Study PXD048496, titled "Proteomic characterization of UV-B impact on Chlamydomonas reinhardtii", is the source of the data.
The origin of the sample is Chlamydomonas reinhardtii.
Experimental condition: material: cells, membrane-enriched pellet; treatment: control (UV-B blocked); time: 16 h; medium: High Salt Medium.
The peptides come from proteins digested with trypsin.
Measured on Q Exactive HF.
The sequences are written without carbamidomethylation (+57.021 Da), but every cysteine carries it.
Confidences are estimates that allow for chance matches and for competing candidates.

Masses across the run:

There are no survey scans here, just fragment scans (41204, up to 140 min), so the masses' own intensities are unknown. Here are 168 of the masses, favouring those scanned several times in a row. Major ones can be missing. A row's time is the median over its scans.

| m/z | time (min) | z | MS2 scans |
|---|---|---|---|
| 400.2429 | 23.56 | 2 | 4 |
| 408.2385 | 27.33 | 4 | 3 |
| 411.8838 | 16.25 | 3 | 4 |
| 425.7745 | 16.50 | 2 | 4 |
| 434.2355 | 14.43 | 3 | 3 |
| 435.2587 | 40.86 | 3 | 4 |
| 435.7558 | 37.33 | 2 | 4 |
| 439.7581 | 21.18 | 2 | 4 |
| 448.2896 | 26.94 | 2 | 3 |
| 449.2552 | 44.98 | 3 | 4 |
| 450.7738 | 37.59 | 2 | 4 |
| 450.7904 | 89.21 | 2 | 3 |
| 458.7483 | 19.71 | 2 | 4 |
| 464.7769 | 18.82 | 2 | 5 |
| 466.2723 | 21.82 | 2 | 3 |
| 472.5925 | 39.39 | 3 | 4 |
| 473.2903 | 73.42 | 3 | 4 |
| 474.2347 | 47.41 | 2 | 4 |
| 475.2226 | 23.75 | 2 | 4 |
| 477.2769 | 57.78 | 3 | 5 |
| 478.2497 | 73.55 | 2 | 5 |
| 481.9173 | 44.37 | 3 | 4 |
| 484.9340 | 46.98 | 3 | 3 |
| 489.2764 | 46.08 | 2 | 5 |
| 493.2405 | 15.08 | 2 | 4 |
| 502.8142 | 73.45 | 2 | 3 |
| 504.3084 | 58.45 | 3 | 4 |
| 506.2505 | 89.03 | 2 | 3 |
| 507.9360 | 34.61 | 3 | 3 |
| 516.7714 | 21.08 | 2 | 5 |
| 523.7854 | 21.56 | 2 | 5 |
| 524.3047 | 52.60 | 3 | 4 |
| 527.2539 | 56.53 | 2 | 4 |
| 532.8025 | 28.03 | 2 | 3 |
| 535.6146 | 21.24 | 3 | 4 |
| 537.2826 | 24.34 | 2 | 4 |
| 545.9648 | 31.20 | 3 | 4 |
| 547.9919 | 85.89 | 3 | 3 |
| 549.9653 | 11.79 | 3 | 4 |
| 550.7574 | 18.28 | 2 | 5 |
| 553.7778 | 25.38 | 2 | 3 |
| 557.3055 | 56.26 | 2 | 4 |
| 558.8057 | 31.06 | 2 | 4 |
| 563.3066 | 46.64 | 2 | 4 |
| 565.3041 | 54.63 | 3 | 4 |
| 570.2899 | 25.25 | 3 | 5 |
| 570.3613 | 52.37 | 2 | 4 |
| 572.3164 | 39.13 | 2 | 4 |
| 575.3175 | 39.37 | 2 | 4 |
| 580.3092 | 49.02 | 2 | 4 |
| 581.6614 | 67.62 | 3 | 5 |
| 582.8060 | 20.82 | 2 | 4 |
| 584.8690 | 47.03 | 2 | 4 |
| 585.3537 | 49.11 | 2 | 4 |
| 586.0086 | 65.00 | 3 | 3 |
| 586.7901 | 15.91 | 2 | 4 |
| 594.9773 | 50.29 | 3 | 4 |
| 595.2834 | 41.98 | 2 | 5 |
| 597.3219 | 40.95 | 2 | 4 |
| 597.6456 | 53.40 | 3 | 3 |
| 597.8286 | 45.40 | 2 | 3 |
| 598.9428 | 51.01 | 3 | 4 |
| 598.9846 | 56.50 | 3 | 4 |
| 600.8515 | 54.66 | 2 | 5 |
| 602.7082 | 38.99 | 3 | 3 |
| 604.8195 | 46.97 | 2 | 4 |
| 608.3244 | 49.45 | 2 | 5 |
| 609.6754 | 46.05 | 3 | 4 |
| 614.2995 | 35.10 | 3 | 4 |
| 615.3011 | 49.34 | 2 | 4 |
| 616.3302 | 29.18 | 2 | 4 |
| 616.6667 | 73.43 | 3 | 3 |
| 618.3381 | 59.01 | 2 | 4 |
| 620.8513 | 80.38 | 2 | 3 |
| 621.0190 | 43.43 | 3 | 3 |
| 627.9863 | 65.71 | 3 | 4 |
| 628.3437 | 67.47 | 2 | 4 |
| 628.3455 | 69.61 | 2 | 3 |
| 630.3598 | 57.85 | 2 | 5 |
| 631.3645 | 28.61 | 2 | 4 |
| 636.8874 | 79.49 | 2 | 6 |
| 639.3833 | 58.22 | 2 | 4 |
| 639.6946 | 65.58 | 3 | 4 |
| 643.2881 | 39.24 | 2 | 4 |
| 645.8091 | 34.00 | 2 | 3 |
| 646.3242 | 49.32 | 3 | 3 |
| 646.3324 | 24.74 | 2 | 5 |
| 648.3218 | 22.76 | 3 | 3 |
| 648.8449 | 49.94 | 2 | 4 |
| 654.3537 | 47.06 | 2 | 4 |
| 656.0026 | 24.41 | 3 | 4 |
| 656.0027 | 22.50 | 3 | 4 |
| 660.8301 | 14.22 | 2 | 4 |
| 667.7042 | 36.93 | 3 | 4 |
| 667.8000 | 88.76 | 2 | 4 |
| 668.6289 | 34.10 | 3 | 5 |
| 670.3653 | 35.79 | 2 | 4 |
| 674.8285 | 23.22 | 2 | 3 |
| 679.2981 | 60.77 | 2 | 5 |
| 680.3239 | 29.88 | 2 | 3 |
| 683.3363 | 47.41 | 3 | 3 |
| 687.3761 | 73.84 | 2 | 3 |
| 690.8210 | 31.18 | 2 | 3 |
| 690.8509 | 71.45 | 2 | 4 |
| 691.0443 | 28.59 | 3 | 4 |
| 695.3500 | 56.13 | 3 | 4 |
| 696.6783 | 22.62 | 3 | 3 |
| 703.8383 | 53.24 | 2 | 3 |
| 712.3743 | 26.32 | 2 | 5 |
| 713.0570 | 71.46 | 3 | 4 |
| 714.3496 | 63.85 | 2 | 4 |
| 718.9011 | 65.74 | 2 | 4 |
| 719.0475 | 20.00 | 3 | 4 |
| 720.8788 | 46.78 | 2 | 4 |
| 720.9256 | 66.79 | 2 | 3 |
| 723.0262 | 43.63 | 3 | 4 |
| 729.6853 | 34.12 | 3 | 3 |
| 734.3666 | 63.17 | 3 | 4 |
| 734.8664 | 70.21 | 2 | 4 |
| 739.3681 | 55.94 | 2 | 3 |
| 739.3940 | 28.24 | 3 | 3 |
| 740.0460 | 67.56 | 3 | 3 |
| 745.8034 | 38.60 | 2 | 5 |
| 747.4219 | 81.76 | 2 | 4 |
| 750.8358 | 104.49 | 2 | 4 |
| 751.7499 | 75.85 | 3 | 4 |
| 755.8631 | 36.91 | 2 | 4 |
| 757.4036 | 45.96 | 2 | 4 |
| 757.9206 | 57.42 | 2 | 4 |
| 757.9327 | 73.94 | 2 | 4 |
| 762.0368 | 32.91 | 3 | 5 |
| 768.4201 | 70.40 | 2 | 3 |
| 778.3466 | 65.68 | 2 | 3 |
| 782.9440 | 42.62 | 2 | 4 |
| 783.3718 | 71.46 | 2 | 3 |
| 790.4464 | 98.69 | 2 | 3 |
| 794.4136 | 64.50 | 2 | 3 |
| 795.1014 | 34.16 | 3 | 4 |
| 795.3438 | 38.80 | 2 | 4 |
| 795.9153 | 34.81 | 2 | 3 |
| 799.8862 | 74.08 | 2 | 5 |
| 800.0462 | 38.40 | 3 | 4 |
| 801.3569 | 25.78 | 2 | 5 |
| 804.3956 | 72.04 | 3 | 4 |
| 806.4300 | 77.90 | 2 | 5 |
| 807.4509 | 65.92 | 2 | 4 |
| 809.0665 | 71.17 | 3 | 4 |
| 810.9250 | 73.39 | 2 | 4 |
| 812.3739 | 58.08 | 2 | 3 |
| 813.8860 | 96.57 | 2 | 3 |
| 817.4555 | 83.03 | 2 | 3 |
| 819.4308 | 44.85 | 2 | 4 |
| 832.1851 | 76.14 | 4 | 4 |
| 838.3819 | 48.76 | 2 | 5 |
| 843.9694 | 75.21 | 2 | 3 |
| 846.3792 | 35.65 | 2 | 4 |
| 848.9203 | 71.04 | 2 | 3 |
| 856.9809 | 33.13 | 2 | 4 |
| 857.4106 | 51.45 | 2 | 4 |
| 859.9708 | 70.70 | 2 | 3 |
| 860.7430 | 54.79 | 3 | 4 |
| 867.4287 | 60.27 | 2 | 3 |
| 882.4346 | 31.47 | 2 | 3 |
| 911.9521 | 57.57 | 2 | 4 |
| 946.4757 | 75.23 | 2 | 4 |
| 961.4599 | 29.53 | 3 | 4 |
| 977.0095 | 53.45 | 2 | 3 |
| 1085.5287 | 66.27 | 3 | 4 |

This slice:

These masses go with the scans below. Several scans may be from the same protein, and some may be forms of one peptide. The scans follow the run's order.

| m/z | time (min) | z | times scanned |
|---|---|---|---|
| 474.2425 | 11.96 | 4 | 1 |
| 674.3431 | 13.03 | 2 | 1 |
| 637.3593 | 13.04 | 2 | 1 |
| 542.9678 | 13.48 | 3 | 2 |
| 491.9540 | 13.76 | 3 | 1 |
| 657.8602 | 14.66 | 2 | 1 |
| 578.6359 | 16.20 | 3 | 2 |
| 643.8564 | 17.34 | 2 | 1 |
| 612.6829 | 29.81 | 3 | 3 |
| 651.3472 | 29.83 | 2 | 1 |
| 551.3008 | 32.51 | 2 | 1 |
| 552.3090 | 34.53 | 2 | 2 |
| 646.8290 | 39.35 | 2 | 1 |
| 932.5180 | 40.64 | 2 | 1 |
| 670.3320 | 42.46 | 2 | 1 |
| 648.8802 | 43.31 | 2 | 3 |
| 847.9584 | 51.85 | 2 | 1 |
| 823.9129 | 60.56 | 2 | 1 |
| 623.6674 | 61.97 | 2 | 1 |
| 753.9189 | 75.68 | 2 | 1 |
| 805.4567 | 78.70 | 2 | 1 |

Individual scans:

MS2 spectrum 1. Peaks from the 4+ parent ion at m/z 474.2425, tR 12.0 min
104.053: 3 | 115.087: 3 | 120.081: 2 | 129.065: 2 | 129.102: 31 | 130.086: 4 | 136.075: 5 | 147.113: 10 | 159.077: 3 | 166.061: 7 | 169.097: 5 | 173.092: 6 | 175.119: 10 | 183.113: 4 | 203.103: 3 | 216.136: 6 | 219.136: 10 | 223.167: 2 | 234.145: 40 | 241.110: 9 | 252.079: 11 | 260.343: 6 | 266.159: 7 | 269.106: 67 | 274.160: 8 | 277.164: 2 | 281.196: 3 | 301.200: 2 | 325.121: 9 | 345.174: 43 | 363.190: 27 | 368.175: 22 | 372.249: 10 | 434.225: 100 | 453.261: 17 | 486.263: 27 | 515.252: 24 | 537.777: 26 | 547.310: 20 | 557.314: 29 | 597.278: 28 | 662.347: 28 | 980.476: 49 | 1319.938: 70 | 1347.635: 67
Best candidate: MHVAQHKLETGDLAESK [99%]
Peak labels:
104.053: 3 [immonium M] | 115.087: 3 [n/a] | 120.081: 2 [n/a] | 129.065: 2 [n/a] | 129.102: 31 [y_1-H2O] | 130.086: 4 [y_1-NH3] | 136.075: 5 [n/a] | 147.113: 10 [y_1] | 159.077: 3 [TG internal] | 166.061: 7 [n/a] | 169.097: 5 [n/a] | 173.092: 6 [y_3-H2O++] | 175.119: 10 [n/a] | 183.113: 4 [n/a] | 203.103: 3 [n/a] | 216.136: 6 [y_2-H2O] | 219.136: 10 [n/a] | 223.167: 2 [n/a] | 234.145: 40 [y_2] | 241.110: 9 [a_2] | 252.079: 11 [n/a] | 260.343: 6 [n/a] | 266.159: 7 [n/a] | 269.106: 67 [b_2] | 274.160: 8 [y_5++] | 277.164: 2 [n/a] | 281.196: 3 [n/a] | 301.200: 2 [n/a] | 325.121: 9 [n/a] | 345.174: 43 [y_3-H2O] | 363.190: 27 [y_3] | 368.175: 22 [b_3] | 372.249: 10 [n/a] | 434.225: 100 [y_4] | 453.261: 17 [n/a] | 486.263: 27 [n/a] | 515.252: 24 [n/a] | 537.777: 26 [b_9++] | 547.310: 20 [y_5] | 557.314: 29 [n/a] | 597.278: 28 [n/a] | 662.347: 28 [y_6] | 980.476: 49 [n/a] | 1319.938: 70 [n/a] | 1347.635: 67 [b_12]

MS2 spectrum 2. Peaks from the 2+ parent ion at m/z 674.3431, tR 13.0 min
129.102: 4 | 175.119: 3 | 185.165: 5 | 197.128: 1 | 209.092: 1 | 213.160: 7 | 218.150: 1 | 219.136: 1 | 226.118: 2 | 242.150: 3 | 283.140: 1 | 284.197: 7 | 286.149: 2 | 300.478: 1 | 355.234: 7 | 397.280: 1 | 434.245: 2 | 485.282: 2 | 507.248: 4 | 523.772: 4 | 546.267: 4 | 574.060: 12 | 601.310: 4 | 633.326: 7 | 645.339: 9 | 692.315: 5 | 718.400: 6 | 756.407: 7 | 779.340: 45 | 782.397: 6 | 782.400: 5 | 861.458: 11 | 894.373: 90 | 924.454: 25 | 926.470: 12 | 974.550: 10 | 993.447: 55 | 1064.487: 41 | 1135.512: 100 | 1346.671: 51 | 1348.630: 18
Best candidate: LVAAVDSSCAAQR [90%]
Peak labels:
129.102: 4 [n/a] | 175.119: 3 [y_1] | 185.165: 5 [a_2] | 197.128: 1 [n/a] | 209.092: 1 [n/a] | 213.160: 7 [b_2] | 218.150: 1 [n/a] | 219.136: 1 [n/a] | 226.118: 2 [n/a] | 242.150: 3 [VAA internal] | 283.140: 1 [n/a] | 284.197: 7 [b_3] | 286.149: 2 [y_2-NH3] | 300.478: 1 [n/a] | 355.234: 7 [b_4] | 397.280: 1 [n/a] | 434.245: 2 [n/a] | 485.282: 2 [n/a] | 507.248: 4 [n/a] | 523.772: 4 [n/a] | 546.267: 4 [n/a] | 574.060: 12 [n/a] | 601.310: 4 [n/a] | 633.326: 7 [n/a] | 645.339: 9 [n/a] | 692.315: 5 [y_6] | 718.400: 6 [n/a] | 756.407: 7 [n/a] | 779.340: 45 [y_7] | 782.397: 6 [n/a] | 782.400: 5 [n/a] | 861.458: 11 [n/a] | 894.373: 90 [y_8] | 924.454: 25 [n/a] | 926.470: 12 [n/a] | 974.550: 10 [n/a] | 993.447: 55 [y_9] | 1064.487: 41 [y_10] | 1135.512: 100 [y_11] | 1346.671: 51 [n/a] | 1348.630: 18 [n/a]

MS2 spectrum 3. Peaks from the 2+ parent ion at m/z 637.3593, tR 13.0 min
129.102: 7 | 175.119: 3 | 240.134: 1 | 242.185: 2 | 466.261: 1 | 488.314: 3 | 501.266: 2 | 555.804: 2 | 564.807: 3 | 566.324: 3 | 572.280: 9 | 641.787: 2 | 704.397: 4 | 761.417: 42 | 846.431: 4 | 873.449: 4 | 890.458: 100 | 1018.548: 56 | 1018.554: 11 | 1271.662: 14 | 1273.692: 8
Best candidate: AAIKEGSELTVR [99%]
Peak labels:
129.102: 7 [n/a] | 175.119: 3 [y_1] | 240.134: 1 [n/a] | 242.185: 2 [IK internal] | 466.261: 1 [n/a] | 488.314: 3 [n/a] | 501.266: 2 [y_9-NH3++] | 555.804: 2 [n/a] | 564.807: 3 [n/a] | 566.324: 3 [y_10++] | 572.280: 9 [n/a] | 641.787: 2 [n/a] | 704.397: 4 [y_6] | 761.417: 42 [y_7] | 846.431: 4 [n/a] | 873.449: 4 [n/a] | 890.458: 100 [y_8] | 1018.548: 56 [n/a] | 1018.554: 11 [y_9] | 1271.662: 14 [n/a] | 1273.692: 8 [n/a]

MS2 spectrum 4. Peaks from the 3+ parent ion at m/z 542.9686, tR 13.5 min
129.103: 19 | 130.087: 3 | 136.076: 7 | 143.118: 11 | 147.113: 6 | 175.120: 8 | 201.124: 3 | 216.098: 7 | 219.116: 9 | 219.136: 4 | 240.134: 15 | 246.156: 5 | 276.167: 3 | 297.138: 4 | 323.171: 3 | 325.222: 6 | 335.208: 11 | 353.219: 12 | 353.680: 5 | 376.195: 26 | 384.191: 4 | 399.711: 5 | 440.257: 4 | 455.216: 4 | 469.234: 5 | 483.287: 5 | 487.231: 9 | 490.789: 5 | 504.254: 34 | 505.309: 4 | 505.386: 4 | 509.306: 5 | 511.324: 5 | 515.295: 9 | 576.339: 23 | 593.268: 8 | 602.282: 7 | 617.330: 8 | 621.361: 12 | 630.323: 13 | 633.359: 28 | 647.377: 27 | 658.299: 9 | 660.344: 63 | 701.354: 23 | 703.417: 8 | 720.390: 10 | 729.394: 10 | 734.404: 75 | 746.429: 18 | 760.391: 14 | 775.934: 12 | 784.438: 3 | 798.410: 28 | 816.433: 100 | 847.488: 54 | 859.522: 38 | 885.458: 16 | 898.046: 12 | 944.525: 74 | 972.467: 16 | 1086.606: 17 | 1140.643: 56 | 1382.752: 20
Best candidate: GLTNTPVKGVGVQGGSR [99%]
Peak labels:
129.103: 19 [n/a] | 130.087: 3 [n/a] | 136.076: 7 [n/a] | 143.118: 11 [a_2] | 147.113: 6 [n/a] | 175.120: 8 [y_1] | 201.124: 3 [n/a] | 216.098: 7 [TN internal] | 219.116: 9 [n/a] | 219.136: 4 [n/a] | 240.134: 15 [n/a] | 246.156: 5 [n/a] | 276.167: 3 [n/a] | 297.138: 4 [n/a] | 323.171: 3 [n/a] | 325.222: 6 [PVK internal] | 335.208: 11 [n/a] | 353.219: 12 [n/a] | 353.680: 5 [n/a] | 376.195: 26 [y_4] | 384.191: 4 [n/a] | 399.711: 5 [y_9-H2O++] | 440.257: 4 [n/a] | 455.216: 4 [n/a] | 469.234: 5 [n/a] | 483.287: 5 [n/a] | 487.231: 9 [y_5-NH3] | 490.789: 5 [n/a] | 504.254: 34 [y_5] | 505.309: 4 [n/a] | 505.386: 4 [n/a] | 509.306: 5 [n/a] | 511.324: 5 [n/a] | 515.295: 9 [n/a] | 576.339: 23 [n/a] | 593.268: 8 [n/a] | 602.282: 7 [n/a] | 617.330: 8 [n/a] | 621.361: 12 [n/a] | 630.323: 13 [n/a] | 633.359: 28 [n/a] | 647.377: 27 [n/a] | 658.299: 9 [n/a] | 660.344: 63 [y_7] | 701.354: 23 [n/a] | 703.417: 8 [n/a] | 720.390: 10 [y_15-NH3++] | 729.394: 10 [n/a] | 734.404: 75 [n/a] | 746.429: 18 [n/a] | 760.391: 14 [n/a] | 775.934: 12 [n/a] | 784.438: 3 [n/a] | 798.410: 28 [n/a] | 816.433: 100 [y_9] | 847.488: 54 [n/a] | 859.522: 38 [n/a] | 885.458: 16 [n/a] | 898.046: 12 [n/a] | 944.525: 74 [y_10] | 972.467: 16 [n/a] | 1086.606: 17 [n/a] | 1140.643: 56 [y_12] | 1382.752: 20 [n/a]

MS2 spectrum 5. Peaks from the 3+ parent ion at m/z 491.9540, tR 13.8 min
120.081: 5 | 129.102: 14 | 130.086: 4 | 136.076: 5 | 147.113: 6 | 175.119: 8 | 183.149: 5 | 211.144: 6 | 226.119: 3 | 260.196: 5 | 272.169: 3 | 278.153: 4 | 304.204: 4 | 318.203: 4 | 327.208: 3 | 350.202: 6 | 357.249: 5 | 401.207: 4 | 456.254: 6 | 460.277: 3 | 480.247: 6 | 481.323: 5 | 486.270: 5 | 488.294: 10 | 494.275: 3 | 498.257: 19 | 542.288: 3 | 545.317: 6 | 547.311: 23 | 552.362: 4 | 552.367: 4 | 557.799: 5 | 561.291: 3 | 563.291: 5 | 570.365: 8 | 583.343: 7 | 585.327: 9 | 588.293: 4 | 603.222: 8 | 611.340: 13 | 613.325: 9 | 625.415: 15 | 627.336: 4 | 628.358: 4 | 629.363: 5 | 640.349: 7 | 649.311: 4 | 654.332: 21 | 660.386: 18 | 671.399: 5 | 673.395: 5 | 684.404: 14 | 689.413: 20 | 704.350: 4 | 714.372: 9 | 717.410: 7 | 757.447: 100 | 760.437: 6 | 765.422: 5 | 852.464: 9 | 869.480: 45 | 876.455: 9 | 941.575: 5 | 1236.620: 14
Best candidate: RKLM(ox)TAPLSAELK [99%]
Peak labels:
120.081: 5 [n/a] | 129.102: 14 [y_1-H2O] | 130.086: 4 [y_1-NH3] | 136.076: 5 [n/a] | 147.113: 6 [y_1] | 175.119: 8 [n/a] | 183.149: 5 [n/a] | 211.144: 6 [n/a] | 226.119: 3 [n/a] | 260.196: 5 [y_2] | 272.169: 3 [n/a] | 278.153: 4 [n/a] | 304.204: 4 [n/a] | 318.203: 4 [n/a] | 327.208: 3 [n/a] | 350.202: 6 [b_6-H2O++] | 357.249: 5 [n/a] | 401.207: 4 [n/a] | 456.254: 6 [n/a] | 460.277: 3 [y_4] | 480.247: 6 [n/a] | 481.323: 5 [b_4-CH4SO] | 486.270: 5 [p-NH3+++] | 488.294: 10 [n/a] | 494.275: 3 [n/a] | 498.257: 19 [PLSAE internal] | 542.288: 3 [n/a] | 545.317: 6 [b_4] | 547.311: 23 [y_5] | 552.362: 4 [n/a] | 552.367: 4 [n/a] | 557.799: 5 [n/a] | 561.291: 3 [n/a] | 563.291: 5 [n/a] | 570.365: 8 [n/a] | 583.343: 7 [n/a] | 585.327: 9 [n/a] | 588.293: 4 [n/a] | 603.222: 8 [n/a] | 611.340: 13 [PLSAEL internal] | 613.325: 9 [n/a] | 625.415: 15 [n/a] | 627.336: 4 [n/a] | 628.358: 4 [b_5-H2O] | 629.363: 5 [n/a] | 640.349: 7 [n/a] | 649.311: 4 [n/a] | 654.332: 21 [n/a] | 660.386: 18 [y_6] | 671.399: 5 [n/a] | 673.395: 5 [n/a] | 684.404: 14 [n/a] | 689.413: 20 [a_6] | 704.350: 4 [n/a] | 714.372: 9 [n/a] | 717.410: 7 [b_6] | 757.447: 100 [y_7] | 760.437: 6 [n/a] | 765.422: 5 [n/a] | 852.464: 9 [n/a] | 869.480: 45 [n/a] | 876.455: 9 [n/a] | 941.575: 5 [n/a] | 1236.620: 14 [n/a]
Likely also present: IGQNVNPIK (2+, m/z 491.79): y_3 357.25, y_5 570.37, y_6 684.40, y_8 869.48

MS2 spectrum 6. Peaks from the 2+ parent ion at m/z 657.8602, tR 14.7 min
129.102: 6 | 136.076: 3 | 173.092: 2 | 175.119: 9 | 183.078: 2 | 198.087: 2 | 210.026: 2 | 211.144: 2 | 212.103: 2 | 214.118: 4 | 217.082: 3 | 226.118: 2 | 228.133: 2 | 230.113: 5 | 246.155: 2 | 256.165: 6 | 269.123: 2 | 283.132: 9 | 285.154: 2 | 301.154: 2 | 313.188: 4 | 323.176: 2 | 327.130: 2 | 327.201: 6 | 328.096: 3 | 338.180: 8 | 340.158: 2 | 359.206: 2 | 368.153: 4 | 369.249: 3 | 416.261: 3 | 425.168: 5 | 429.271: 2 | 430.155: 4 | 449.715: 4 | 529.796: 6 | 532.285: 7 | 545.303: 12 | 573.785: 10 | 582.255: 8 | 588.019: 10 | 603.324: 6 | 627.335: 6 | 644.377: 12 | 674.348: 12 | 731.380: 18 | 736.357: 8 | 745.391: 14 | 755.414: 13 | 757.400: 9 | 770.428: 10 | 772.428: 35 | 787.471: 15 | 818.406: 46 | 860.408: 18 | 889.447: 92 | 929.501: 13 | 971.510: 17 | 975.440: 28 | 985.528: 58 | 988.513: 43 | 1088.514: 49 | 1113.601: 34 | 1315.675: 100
Best candidate: LAAAVASGAAAAAGSR [99%]
Peak labels:
129.102: 6 [n/a] | 136.076: 3 [n/a] | 173.092: 2 [n/a] | 175.119: 9 [y_1] | 183.078: 2 [n/a] | 198.087: 2 [n/a] | 210.026: 2 [n/a] | 211.144: 2 [n/a] | 212.103: 2 [n/a] | 214.118: 4 [AAA internal] | 217.082: 3 [n/a] | 226.118: 2 [n/a] | 228.133: 2 [n/a] | 230.113: 5 [n/a] | 246.155: 2 [n/a] | 256.165: 6 [b_3] | 269.123: 2 [n/a] | 283.132: 9 [n/a] | 285.154: 2 [AAAA internal] | 301.154: 2 [n/a] | 313.188: 4 [AAAV internal] | 323.176: 2 [n/a] | 327.130: 2 [n/a] | 327.201: 6 [b_4] | 328.096: 3 [n/a] | 338.180: 8 [n/a] | 340.158: 2 [n/a] | 359.206: 2 [n/a] | 368.153: 4 [n/a] | 369.249: 3 [n/a] | 416.261: 3 [n/a] | 425.168: 5 [n/a] | 429.271: 2 [n/a] | 430.155: 4 [n/a] | 449.715: 4 [n/a] | 529.796: 6 [n/a] | 532.285: 7 [y_6] | 545.303: 12 [n/a] | 573.785: 10 [n/a] | 582.255: 8 [n/a] | 588.019: 10 [n/a] | 603.324: 6 [y_7] | 627.335: 6 [n/a] | 644.377: 12 [n/a] | 674.348: 12 [y_8] | 731.380: 18 [y_9] | 736.357: 8 [n/a] | 745.391: 14 [n/a] | 755.414: 13 [n/a] | 757.400: 9 [n/a] | 770.428: 10 [n/a] | 772.428: 35 [n/a] | 787.471: 15 [n/a] | 818.406: 46 [y_10] | 860.408: 18 [n/a] | 889.447: 92 [y_11] | 929.501: 13 [n/a] | 971.510: 17 [n/a] | 975.440: 28 [n/a] | 985.528: 58 [n/a] | 988.513: 43 [y_12] | 1088.514: 49 [n/a] | 1113.601: 34 [n/a] | 1315.675: 100 [n/a]

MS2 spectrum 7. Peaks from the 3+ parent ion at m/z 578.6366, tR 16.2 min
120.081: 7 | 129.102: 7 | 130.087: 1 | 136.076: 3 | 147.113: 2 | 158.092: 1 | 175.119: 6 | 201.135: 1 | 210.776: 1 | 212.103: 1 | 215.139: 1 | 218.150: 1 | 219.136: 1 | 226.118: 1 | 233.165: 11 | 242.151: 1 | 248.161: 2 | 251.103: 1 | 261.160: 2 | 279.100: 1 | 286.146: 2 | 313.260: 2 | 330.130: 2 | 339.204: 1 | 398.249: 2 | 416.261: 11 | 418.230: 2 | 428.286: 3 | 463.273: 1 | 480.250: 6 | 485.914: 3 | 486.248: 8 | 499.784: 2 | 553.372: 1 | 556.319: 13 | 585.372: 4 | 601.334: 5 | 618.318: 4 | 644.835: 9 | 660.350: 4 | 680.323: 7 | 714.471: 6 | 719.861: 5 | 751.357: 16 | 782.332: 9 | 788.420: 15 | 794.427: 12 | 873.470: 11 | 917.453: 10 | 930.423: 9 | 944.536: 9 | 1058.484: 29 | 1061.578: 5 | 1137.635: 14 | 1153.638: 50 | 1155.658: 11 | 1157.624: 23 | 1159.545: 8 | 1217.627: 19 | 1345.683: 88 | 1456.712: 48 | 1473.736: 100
Best candidate: FLQGAGTDRGTVDQIR [99%]
Peak labels:
120.081: 7 [immonium F] | 129.102: 7 [n/a] | 130.087: 1 [n/a] | 136.076: 3 [n/a] | 147.113: 2 [n/a] | 158.092: 1 [y_1-NH3] | 175.119: 6 [y_1] | 201.135: 1 [n/a] | 210.776: 1 [n/a] | 212.103: 1 [n/a] | 215.139: 1 [n/a] | 218.150: 1 [n/a] | 219.136: 1 [n/a] | 226.118: 1 [n/a] | 233.165: 11 [a_2] | 242.151: 1 [LQ internal] | 248.161: 2 [n/a] | 251.103: 1 [n/a] | 261.160: 2 [b_2] | 279.100: 1 [n/a] | 286.146: 2 [n/a] | 313.260: 2 [n/a] | 330.130: 2 [n/a] | 339.204: 1 [n/a] | 398.249: 2 [y_3-H2O] | 416.261: 11 [y_3] | 418.230: 2 [n/a] | 428.286: 3 [n/a] | 463.273: 1 [n/a] | 480.250: 6 [n/a] | 485.914: 3 [n/a] | 486.248: 8 [n/a] | 499.784: 2 [n/a] | 553.372: 1 [n/a] | 556.319: 13 [n/a] | 585.372: 4 [n/a] | 601.334: 5 [n/a] | 618.318: 4 [n/a] | 644.835: 9 [y_12++] | 660.350: 4 [n/a] | 680.323: 7 [n/a] | 714.471: 6 [n/a] | 719.861: 5 [n/a] | 751.357: 16 [n/a] | 782.332: 9 [n/a] | 788.420: 15 [y_7] | 794.427: 12 [n/a] | 873.470: 11 [n/a] | 917.453: 10 [n/a] | 930.423: 9 [n/a] | 944.536: 9 [y_8] | 1058.484: 29 [n/a] | 1061.578: 5 [n/a] | 1137.635: 14 [n/a] | 1153.638: 50 [n/a] | 1155.658: 11 [n/a] | 1157.624: 23 [n/a] | 1159.545: 8 [n/a] | 1217.627: 19 [y_11] | 1345.683: 88 [y_13] | 1456.712: 48 [y_14-NH3] | 1473.736: 100 [y_14]

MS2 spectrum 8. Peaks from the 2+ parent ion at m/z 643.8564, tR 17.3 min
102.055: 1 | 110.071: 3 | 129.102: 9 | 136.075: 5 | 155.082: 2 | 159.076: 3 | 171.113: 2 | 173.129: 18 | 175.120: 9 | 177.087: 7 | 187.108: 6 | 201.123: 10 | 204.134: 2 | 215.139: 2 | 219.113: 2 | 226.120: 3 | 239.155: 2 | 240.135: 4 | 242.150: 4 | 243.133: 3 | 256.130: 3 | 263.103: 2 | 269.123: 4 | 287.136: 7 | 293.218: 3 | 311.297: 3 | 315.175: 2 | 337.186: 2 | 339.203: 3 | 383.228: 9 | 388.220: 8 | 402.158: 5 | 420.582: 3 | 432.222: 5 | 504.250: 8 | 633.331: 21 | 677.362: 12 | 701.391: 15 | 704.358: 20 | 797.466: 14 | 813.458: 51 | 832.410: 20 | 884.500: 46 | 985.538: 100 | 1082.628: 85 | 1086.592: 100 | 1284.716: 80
Best candidate: SLTTAARPLAGASA [90%]
Peak labels:
102.055: 1 [n/a] | 110.071: 3 [n/a] | 129.102: 9 [n/a] | 136.075: 5 [n/a] | 155.082: 2 [n/a] | 159.076: 3 [y_2-H2O] | 171.113: 2 [n/a] | 173.129: 18 [a_2] | 175.120: 9 [n/a] | 177.087: 7 [y_2] | 187.108: 6 [n/a] | 201.123: 10 [b_2] | 204.134: 2 [n/a] | 215.139: 2 [LT internal] | 219.113: 2 [n/a] | 226.120: 3 [n/a] | 239.155: 2 [n/a] | 240.135: 4 [n/a] | 242.150: 4 [LAG internal] | 243.133: 3 [n/a] | 256.130: 3 [n/a] | 263.103: 2 [n/a] | 269.123: 4 [n/a] | 287.136: 7 [y_4-H2O] | 293.218: 3 [n/a] | 311.297: 3 [n/a] | 315.175: 2 [n/a] | 337.186: 2 [n/a] | 339.203: 3 [PLAG internal] | 383.228: 9 [n/a] | 388.220: 8 [n/a] | 402.158: 5 [n/a] | 420.582: 3 [n/a] | 432.222: 5 [n/a] | 504.250: 8 [n/a] | 633.331: 21 [n/a] | 677.362: 12 [n/a] | 701.391: 15 [b_7] | 704.358: 20 [n/a] | 797.466: 14 [n/a] | 813.458: 51 [y_9] | 832.410: 20 [n/a] | 884.500: 46 [y_10] | 985.538: 100 [y_11] | 1082.628: 85 [n/a] | 1086.592: 100 [y_12] | 1284.716: 80 [n/a]

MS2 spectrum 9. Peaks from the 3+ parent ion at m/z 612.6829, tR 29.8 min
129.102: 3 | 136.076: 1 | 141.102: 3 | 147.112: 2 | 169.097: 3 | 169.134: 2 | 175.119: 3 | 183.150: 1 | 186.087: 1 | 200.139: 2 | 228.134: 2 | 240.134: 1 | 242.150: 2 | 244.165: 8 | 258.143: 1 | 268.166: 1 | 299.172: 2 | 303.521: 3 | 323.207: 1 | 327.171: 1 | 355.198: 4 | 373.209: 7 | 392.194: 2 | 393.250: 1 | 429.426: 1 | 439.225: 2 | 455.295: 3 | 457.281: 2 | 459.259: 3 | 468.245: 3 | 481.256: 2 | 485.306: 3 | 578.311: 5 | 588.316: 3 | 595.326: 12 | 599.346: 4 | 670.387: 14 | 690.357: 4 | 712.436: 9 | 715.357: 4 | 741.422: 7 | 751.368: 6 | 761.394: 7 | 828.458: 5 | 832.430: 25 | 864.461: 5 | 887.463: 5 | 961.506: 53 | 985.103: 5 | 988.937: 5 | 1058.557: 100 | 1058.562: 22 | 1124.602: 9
Best candidate: SGINIKVPAAGSAANIQPK [99%]
Peak labels:
129.102: 3 [y_1-H2O] | 136.076: 1 [n/a] | 141.102: 3 [n/a] | 147.112: 2 [y_1] | 169.097: 3 [n/a] | 169.134: 2 [n/a] | 175.119: 3 [n/a] | 183.150: 1 [n/a] | 186.087: 1 [n/a] | 200.139: 2 [n/a] | 228.134: 2 [n/a] | 240.134: 1 [b_3-H2O] | 242.150: 2 [n/a] | 244.165: 8 [y_2] | 258.143: 1 [b_3] | 268.166: 1 [n/a] | 299.172: 2 [n/a] | 303.521: 3 [n/a] | 323.207: 1 [n/a] | 327.171: 1 [n/a] | 355.198: 4 [y_3-NH3] | 373.209: 7 [n/a] | 392.194: 2 [n/a] | 393.250: 1 [n/a] | 429.426: 1 [n/a] | 439.225: 2 [n/a] | 455.295: 3 [n/a] | 457.281: 2 [n/a] | 459.259: 3 [n/a] | 468.245: 3 [b_5-NH3] | 481.256: 2 [n/a] | 485.306: 3 [y_4] | 578.311: 5 [n/a] | 588.316: 3 [n/a] | 595.326: 12 [n/a] | 599.346: 4 [y_5] | 670.387: 14 [y_6] | 690.357: 4 [n/a] | 712.436: 9 [b_7] | 715.357: 4 [n/a] | 741.422: 7 [y_7] | 751.368: 6 [n/a] | 761.394: 7 [n/a] | 828.458: 5 [y_8] | 832.430: 25 [n/a] | 864.461: 5 [n/a] | 887.463: 5 [n/a] | 961.506: 53 [n/a] | 985.103: 5 [n/a] | 988.937: 5 [n/a] | 1058.557: 100 [n/a] | 1058.562: 22 [n/a] | 1124.602: 9 [y_12]

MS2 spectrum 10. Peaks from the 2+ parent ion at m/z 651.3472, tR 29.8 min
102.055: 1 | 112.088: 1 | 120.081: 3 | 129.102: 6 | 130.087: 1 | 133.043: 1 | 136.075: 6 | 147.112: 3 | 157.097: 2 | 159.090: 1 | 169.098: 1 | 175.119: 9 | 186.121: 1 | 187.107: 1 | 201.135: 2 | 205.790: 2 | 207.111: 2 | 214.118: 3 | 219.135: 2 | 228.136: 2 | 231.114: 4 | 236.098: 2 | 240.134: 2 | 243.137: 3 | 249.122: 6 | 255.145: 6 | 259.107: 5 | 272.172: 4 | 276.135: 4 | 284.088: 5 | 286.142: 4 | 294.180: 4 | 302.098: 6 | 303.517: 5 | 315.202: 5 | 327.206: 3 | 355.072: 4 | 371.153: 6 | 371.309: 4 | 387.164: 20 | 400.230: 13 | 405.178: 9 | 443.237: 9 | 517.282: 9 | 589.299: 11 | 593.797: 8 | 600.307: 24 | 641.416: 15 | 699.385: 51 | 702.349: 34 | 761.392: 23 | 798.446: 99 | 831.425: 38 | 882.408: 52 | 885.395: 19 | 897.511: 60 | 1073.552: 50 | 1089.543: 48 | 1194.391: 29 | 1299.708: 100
Best candidate: EFQVVVAEGAPR [99%]
Peak labels:
102.055: 1 [a_1] | 112.088: 1 [immonium R-NH3] | 120.081: 3 [immonium F] | 129.102: 6 [n/a] | 130.087: 1 [n/a] | 133.043: 1 [n/a] | 136.075: 6 [n/a] | 147.112: 3 [n/a] | 157.097: 2 [n/a] | 159.090: 1 [n/a] | 169.098: 1 [n/a] | 175.119: 9 [y_1] | 186.121: 1 [n/a] | 187.107: 1 [n/a] | 201.135: 2 [n/a] | 205.790: 2 [n/a] | 207.111: 2 [n/a] | 214.118: 3 [n/a] | 219.135: 2 [n/a] | 228.136: 2 [n/a] | 231.114: 4 [n/a] | 236.098: 2 [n/a] | 240.134: 2 [n/a] | 243.137: 3 [n/a] | 249.122: 6 [a_2] | 255.145: 6 [y_2-NH3] | 259.107: 5 [b_2-H2O] | 272.172: 4 [y_2] | 276.135: 4 [n/a] | 284.088: 5 [n/a] | 286.142: 4 [n/a] | 294.180: 4 [n/a] | 302.098: 6 [n/a] | 303.517: 5 [n/a] | 315.202: 5 [n/a] | 327.206: 3 [n/a] | 355.072: 4 [n/a] | 371.153: 6 [n/a] | 371.309: 4 [n/a] | 387.164: 20 [b_3-H2O] | 400.230: 13 [y_4] | 405.178: 9 [b_3] | 443.237: 9 [n/a] | 517.282: 9 [n/a] | 589.299: 11 [n/a] | 593.797: 8 [n/a] | 600.307: 24 [y_6] | 641.416: 15 [n/a] | 699.385: 51 [y_7] | 702.349: 34 [n/a] | 761.392: 23 [n/a] | 798.446: 99 [y_8] | 831.425: 38 [n/a] | 882.408: 52 [n/a] | 885.395: 19 [n/a] | 897.511: 60 [y_9] | 1073.552: 50 [n/a] | 1089.543: 48 [n/a] | 1194.391: 29 [n/a] | 1299.708: 100 [n/a]

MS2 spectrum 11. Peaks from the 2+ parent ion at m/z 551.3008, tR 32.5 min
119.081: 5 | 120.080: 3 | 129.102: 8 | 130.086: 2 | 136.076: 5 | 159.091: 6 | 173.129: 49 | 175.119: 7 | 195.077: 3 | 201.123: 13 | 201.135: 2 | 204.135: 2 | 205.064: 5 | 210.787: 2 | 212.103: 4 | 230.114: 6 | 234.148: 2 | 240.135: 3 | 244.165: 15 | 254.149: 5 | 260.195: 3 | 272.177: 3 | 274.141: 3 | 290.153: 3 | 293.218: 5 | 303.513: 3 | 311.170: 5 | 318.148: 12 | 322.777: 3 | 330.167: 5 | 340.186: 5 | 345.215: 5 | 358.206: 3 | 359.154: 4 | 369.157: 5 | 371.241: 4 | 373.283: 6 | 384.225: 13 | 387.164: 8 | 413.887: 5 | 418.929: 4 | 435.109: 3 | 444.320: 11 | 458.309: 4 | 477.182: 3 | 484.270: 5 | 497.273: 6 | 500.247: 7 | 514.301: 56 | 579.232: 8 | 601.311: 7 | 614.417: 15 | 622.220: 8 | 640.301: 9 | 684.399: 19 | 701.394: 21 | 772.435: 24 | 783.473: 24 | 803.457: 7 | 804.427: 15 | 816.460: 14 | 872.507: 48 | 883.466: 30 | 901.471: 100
Best candidate: TVEAWLGTPK [99%]
Peak labels:
119.081: 5 [n/a] | 120.080: 3 [n/a] | 129.102: 8 [y_1-H2O] | 130.086: 2 [y_1-NH3] | 136.076: 5 [n/a] | 159.091: 6 [immonium W] | 173.129: 49 [a_2] | 175.119: 7 [n/a] | 195.077: 3 [n/a] | 201.123: 13 [b_2] | 201.135: 2 [n/a] | 204.135: 2 [n/a] | 205.064: 5 [n/a] | 210.787: 2 [n/a] | 212.103: 4 [n/a] | 230.114: 6 [n/a] | 234.148: 2 [n/a] | 240.135: 3 [n/a] | 244.165: 15 [y_2] | 254.149: 5 [n/a] | 260.195: 3 [n/a] | 272.177: 3 [n/a] | 274.141: 3 [n/a] | 290.153: 3 [n/a] | 293.218: 5 [n/a] | 303.513: 3 [n/a] | 311.170: 5 [n/a] | 318.148: 12 [n/a] | 322.777: 3 [n/a] | 330.167: 5 [b_3] | 340.186: 5 [n/a] | 345.215: 5 [y_3] | 358.206: 3 [n/a] | 359.154: 4 [n/a] | 369.157: 5 [EAW-H2O internal] | 371.241: 4 [n/a] | 373.283: 6 [n/a] | 384.225: 13 [y_4-H2O] | 387.164: 8 [EAW internal] | 413.887: 5 [n/a] | 418.929: 4 [n/a] | 435.109: 3 [n/a] | 444.320: 11 [n/a] | 458.309: 4 [n/a] | 477.182: 3 [n/a] | 484.270: 5 [n/a] | 497.273: 6 [n/a] | 500.247: 7 [EAWL internal] | 514.301: 56 [n/a] | 579.232: 8 [n/a] | 601.311: 7 [n/a] | 614.417: 15 [n/a] | 622.220: 8 [n/a] | 640.301: 9 [n/a] | 684.399: 19 [n/a] | 701.394: 21 [y_6] | 772.435: 24 [y_7] | 783.473: 24 [n/a] | 803.457: 7 [n/a] | 804.427: 15 [n/a] | 816.460: 14 [n/a] | 872.507: 48 [n/a] | 883.466: 30 [y_8-H2O] | 901.471: 100 [y_8]

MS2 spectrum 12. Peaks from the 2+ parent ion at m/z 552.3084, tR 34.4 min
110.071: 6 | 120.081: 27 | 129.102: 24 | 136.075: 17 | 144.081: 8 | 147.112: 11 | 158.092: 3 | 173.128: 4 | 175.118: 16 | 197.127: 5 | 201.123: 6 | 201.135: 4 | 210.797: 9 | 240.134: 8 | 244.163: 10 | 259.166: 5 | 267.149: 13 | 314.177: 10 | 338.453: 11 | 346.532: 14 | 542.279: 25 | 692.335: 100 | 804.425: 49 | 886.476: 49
Best candidate: no reliable match

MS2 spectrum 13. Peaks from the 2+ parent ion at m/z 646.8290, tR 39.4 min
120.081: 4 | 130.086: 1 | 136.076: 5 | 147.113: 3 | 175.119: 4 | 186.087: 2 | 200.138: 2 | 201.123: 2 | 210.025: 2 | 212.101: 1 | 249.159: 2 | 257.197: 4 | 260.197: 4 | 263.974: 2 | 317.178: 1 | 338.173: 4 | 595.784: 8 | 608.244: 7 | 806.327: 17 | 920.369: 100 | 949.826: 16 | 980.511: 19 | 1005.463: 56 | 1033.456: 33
Best candidate: (fo)-RDETFENIIK [30%]
Peak labels:
120.081: 4 [immonium F] | 130.086: 1 [y_1-NH3] | 136.076: 5 [n/a] | 147.113: 3 [y_1] | 175.119: 4 [n/a] | 186.087: 2 [n/a] | 200.138: 2 [n/a] | 201.123: 2 [n/a] | 210.025: 2 [n/a] | 212.101: 1 [n/a] | 249.159: 2 [n/a] | 257.197: 4 [n/a] | 260.197: 4 [y_2] | 263.974: 2 [n/a] | 317.178: 1 [n/a] | 338.173: 4 [n/a] | 595.784: 8 [n/a] | 608.244: 7 [n/a] | 806.327: 17 [b_6] | 920.369: 100 [b_7] | 949.826: 16 [n/a] | 980.511: 19 [n/a] | 1005.463: 56 [a_8] | 1033.456: 33 [b_8]

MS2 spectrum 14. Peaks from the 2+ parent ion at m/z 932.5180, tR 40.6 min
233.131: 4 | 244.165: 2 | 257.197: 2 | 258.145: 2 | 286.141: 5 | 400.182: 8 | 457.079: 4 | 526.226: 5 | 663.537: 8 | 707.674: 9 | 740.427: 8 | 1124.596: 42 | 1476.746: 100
Best candidate: (fo)-SGINIKVPAAGSAANIQPK [30%]
Peak labels:
233.131: 4 [n/a] | 244.165: 2 [y_2] | 257.197: 2 [n/a] | 258.145: 2 [a_3] | 286.141: 5 [b_3] | 400.182: 8 [b_4] | 457.079: 4 [n/a] | 526.226: 5 [n/a] | 663.537: 8 [n/a] | 707.674: 9 [n/a] | 740.427: 8 [b_7] | 1124.596: 42 [y_12] | 1476.746: 100 [n/a]

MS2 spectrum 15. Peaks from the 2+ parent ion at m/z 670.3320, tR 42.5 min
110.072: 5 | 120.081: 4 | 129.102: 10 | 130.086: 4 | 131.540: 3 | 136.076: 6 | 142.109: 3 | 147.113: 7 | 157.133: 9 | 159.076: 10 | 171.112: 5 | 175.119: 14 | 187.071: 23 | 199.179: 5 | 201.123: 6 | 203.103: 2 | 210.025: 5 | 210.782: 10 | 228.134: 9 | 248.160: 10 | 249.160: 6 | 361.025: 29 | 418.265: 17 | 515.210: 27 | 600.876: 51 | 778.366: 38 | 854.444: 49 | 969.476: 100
Best candidate: DAALDYCIGLTK [99%]
Peak labels:
110.072: 5 [n/a] | 120.081: 4 [n/a] | 129.102: 10 [y_1-H2O] | 130.086: 4 [y_1-NH3] | 131.540: 3 [n/a] | 136.076: 6 [immonium Y] | 142.109: 3 [n/a] | 147.113: 7 [y_1] | 157.133: 9 [n/a] | 159.076: 10 [a_2] | 171.112: 5 [IG internal] | 175.119: 14 [n/a] | 187.071: 23 [b_2] | 199.179: 5 [n/a] | 201.123: 6 [n/a] | 203.103: 2 [n/a] | 210.025: 5 [n/a] | 210.782: 10 [n/a] | 228.134: 9 [n/a] | 248.160: 10 [y_2] | 249.160: 6 [n/a] | 361.025: 29 [n/a] | 418.265: 17 [y_4] | 515.210: 27 [n/a] | 600.876: 51 [n/a] | 778.366: 38 [n/a] | 854.444: 49 [y_7] | 969.476: 100 [y_8]

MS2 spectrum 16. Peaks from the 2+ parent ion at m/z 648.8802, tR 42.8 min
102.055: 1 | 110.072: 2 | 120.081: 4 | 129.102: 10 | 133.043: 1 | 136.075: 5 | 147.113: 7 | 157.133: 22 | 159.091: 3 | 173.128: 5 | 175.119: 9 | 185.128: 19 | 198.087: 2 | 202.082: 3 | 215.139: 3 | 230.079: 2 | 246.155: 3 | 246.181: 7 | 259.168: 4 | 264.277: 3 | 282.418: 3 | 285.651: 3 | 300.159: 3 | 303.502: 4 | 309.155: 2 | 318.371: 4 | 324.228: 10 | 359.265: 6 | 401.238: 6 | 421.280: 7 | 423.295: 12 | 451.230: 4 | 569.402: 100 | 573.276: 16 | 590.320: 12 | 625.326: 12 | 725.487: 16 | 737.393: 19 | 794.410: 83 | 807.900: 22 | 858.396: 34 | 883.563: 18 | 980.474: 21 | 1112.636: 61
Best candidate: ALADNSGVPLLVK [99%]
Peak labels:
102.055: 1 [n/a] | 110.072: 2 [n/a] | 120.081: 4 [n/a] | 129.102: 10 [y_1-H2O] | 133.043: 1 [n/a] | 136.075: 5 [n/a] | 147.113: 7 [y_1] | 157.133: 22 [a_2] | 159.091: 3 [n/a] | 173.128: 5 [n/a] | 175.119: 9 [n/a] | 185.128: 19 [b_2] | 198.087: 2 [n/a] | 202.082: 3 [NS internal] | 215.139: 3 [n/a] | 230.079: 2 [DN internal] | 246.155: 3 [n/a] | 246.181: 7 [y_2] | 259.168: 4 [n/a] | 264.277: 3 [n/a] | 282.418: 3 [n/a] | 285.651: 3 [n/a] | 300.159: 3 [n/a] | 303.502: 4 [n/a] | 309.155: 2 [n/a] | 318.371: 4 [n/a] | 324.228: 10 [PLL internal] | 359.265: 6 [y_3] | 401.238: 6 [n/a] | 421.280: 7 [n/a] | 423.295: 12 [VPLL internal] | 451.230: 4 [n/a] | 569.402: 100 [y_5] | 573.276: 16 [n/a] | 590.320: 12 [n/a] | 625.326: 12 [n/a] | 725.487: 16 [y_7] | 737.393: 19 [n/a] | 794.410: 83 [n/a] | 807.900: 22 [n/a] | 858.396: 34 [n/a] | 883.563: 18 [n/a] | 980.474: 21 [n/a] | 1112.636: 61 [y_11]

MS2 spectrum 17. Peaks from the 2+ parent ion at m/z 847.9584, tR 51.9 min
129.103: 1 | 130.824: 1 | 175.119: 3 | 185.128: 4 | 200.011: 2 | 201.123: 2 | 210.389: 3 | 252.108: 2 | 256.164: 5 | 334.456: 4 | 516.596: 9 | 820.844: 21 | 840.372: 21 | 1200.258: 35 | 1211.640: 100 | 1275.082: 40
Best candidate: ALALDPAQAEAGEALVR [90%]
Peak labels:
129.103: 1 [n/a] | 130.824: 1 [n/a] | 175.119: 3 [y_1] | 185.128: 4 [b_2] | 200.011: 2 [n/a] | 201.123: 2 [n/a] | 210.389: 3 [n/a] | 252.108: 2 [n/a] | 256.164: 5 [b_3] | 334.456: 4 [n/a] | 516.596: 9 [n/a] | 820.844: 21 [n/a] | 840.372: 21 [n/a] | 1200.258: 35 [n/a] | 1211.640: 100 [y_12] | 1275.082: 40 [n/a]

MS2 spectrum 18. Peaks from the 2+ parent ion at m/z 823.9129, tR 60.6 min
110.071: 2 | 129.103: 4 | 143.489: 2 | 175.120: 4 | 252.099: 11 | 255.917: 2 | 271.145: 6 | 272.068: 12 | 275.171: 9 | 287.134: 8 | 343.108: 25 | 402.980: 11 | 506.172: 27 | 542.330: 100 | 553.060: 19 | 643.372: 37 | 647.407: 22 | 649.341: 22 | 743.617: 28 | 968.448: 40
Best candidate: (pyro)-QCAYSILNATPGIQK [90%]
Peak labels:
110.071: 2 [n/a] | 129.103: 4 [y_1-H2O] | 143.489: 2 [n/a] | 175.120: 4 [n/a] | 252.099: 11 [n/a] | 255.917: 2 [n/a] | 271.145: 6 [n/a] | 272.068: 12 [b_2] | 275.171: 9 [y_2] | 287.134: 8 [NAT internal] | 343.108: 25 [b_3] | 402.980: 11 [n/a] | 506.172: 27 [b_4] | 542.330: 100 [y_5] | 553.060: 19 [n/a] | 643.372: 37 [y_6] | 647.407: 22 [n/a] | 649.341: 22 [n/a] | 743.617: 28 [n/a] | 968.448: 40 [n/a]

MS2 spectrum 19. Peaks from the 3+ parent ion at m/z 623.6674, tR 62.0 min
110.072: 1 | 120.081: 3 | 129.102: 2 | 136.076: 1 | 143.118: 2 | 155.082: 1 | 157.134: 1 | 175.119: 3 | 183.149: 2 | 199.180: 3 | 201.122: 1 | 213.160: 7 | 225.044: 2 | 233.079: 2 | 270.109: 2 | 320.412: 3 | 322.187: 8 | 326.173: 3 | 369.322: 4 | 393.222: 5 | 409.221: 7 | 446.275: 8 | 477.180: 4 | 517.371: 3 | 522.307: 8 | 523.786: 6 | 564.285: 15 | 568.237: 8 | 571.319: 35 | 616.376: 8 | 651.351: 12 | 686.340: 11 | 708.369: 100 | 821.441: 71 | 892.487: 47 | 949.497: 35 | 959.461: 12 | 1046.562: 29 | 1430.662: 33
Best candidate: VLIISTDPAHNLSDAFR [99%]
Peak labels:
110.072: 1 [immonium H] | 120.081: 3 [immonium F] | 129.102: 2 [n/a] | 136.076: 1 [n/a] | 143.118: 2 [n/a] | 155.082: 1 [n/a] | 157.134: 1 [n/a] | 175.119: 3 [y_1] | 183.149: 2 [n/a] | 199.180: 3 [n/a] | 201.122: 1 [n/a] | 213.160: 7 [b_2] | 225.044: 2 [n/a] | 233.079: 2 [n/a] | 270.109: 2 [n/a] | 320.412: 3 [n/a] | 322.187: 8 [y_2] | 326.173: 3 [n/a] | 369.322: 4 [n/a] | 393.222: 5 [y_3] | 409.221: 7 [n/a] | 446.275: 8 [n/a] | 477.180: 4 [n/a] | 517.371: 3 [n/a] | 522.307: 8 [n/a] | 523.786: 6 [n/a] | 564.285: 15 [y_10++] | 568.237: 8 [n/a] | 571.319: 35 [n/a] | 616.376: 8 [n/a] | 651.351: 12 [n/a] | 686.340: 11 [n/a] | 708.369: 100 [y_6] | 821.441: 71 [n/a] | 892.487: 47 [n/a] | 949.497: 35 [n/a] | 959.461: 12 [y_8] | 1046.562: 29 [n/a] | 1430.662: 33 [y_13]

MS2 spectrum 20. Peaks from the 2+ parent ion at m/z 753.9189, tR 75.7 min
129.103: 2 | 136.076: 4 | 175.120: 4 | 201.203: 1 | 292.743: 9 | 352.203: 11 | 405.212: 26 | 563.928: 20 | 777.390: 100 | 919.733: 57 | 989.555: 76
Best candidate: LYQLLVPEAFASR [90%]
Peak labels:
129.103: 2 [n/a] | 136.076: 4 [immonium Y] | 175.120: 4 [y_1] | 201.203: 1 [n/a] | 292.743: 9 [n/a] | 352.203: 11 [n/a] | 405.212: 26 [b_3] | 563.928: 20 [n/a] | 777.390: 100 [y_7] | 919.733: 57 [n/a] | 989.555: 76 [y_9]

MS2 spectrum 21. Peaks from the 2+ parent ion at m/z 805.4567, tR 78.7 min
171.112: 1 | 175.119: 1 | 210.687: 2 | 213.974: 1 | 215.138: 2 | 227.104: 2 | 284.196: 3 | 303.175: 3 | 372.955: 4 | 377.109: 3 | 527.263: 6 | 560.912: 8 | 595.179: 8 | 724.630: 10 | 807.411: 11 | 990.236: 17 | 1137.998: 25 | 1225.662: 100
Best candidate: AVLTPEIWQGVLQR [90%]
Peak labels:
171.112: 1 [b_2] | 175.119: 1 [y_1] | 210.687: 2 [n/a] | 213.974: 1 [n/a] | 215.138: 2 [LT internal] | 227.104: 2 [n/a] | 284.196: 3 [b_3] | 303.175: 3 [y_2] | 372.955: 4 [n/a] | 377.109: 3 [n/a] | 527.263: 6 [n/a] | 560.912: 8 [n/a] | 595.179: 8 [n/a] | 724.630: 10 [n/a] | 807.411: 11 [n/a] | 990.236: 17 [n/a] | 1137.998: 25 [n/a] | 1225.662: 100 [y_10]

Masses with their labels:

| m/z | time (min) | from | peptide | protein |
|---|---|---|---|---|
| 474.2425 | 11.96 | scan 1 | MHVAQHKLETGDLAESK | Uncharacterized protein (A8IW48) |
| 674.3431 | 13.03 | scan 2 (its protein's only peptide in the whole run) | LVAAVDSSCAAQR | NSG6 (rests on one peptide) |
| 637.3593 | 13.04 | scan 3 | AAIKEGSELTVR | PHOT |
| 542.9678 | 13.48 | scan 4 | GLTNTPVKGVGVQGGSR | GLB1 |
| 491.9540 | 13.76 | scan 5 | RKLM(ox)TAPLSAELK | Uncharacterized protein (A8HMG7) |
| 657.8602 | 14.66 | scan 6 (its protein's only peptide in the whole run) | LAAAVASGAAAAAGSR | SAP domain-containing protein (A0A2K3DD86) (rests on one peptide) |
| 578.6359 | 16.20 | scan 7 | FLQGAGTDRGTVDQIR | PHOT |
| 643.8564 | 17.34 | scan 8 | SLTTAARPLAGASA | Zeta-carotene desaturase (A8I647) |
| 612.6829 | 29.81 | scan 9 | SGINIKVPAAGSAANIQPK | Flagellar associated protein (A0A2K3E0C1) |
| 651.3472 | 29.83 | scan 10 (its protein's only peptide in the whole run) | EFQVVVAEGAPR | Translation initiation factor eIF2B subunit beta (A0A2K3CTN2) (rests on one peptide) |
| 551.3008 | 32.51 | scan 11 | TVEAWLGTPK | AAA+ ATPase domain-containing protein (A0A2K3DV76) |
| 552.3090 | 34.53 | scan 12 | unlabelled | - |
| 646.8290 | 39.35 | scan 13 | (fo)-RDETFENIIK (only a guess) | PHOT, if the peptide is right |
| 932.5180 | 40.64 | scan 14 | (fo)-SGINIKVPAAGSAANIQPK (only a guess) | Flagellar associated protein (A0A2K3E0C1), if the peptide is right |
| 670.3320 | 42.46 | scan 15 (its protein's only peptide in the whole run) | DAALDYCIGLTK | Dihydroorotate dehydrogenase (quinone), mitochondrial (A0A2K3DZJ5) (rests on one peptide) |
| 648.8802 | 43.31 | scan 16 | ALADNSGVPLLVK | PHOT |
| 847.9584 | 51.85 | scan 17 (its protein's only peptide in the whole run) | ALALDPAQAEAGEALVR | Uncharacterized protein (A0A2K3D1T8) (rests on one peptide) |
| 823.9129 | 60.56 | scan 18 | (pyro)-QCAYSILNATPGIQK | Zeta-carotene desaturase (A8I647) |
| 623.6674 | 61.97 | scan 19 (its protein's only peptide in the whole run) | VLIISTDPAHNLSDAFR | ARSA2 (rests on one peptide) |
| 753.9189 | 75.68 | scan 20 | LYQLLVPEAFASR | CCAAT-binding factor domain-containing protein (A0A2K3E8I4) |
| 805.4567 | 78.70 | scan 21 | AVLTPEIWQGVLQR | AAA+ ATPase domain-containing protein (A0A2K3DV76) |

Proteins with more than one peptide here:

- Scans 3, 7 and 16: 3 peptides of Phototropin (PHOT, Q8LPD9). These scans cover residues 131-143 and 252-279 of its 749 residues. Scan 13 may belong here too.
- Scans 8 and 18: 2 peptides of Zeta-carotene desaturase (CHLRE_07g314150v5, A8I647). These scans cover residues 554-582 of its 582 residues.
- Scans 11 and 21: 2 peptides of AAA+ ATPase domain-containing protein (CHLRE_03g144967v5, A0A2K3DV76). These scans cover residues 281-290 and 577-590 of its 621 residues.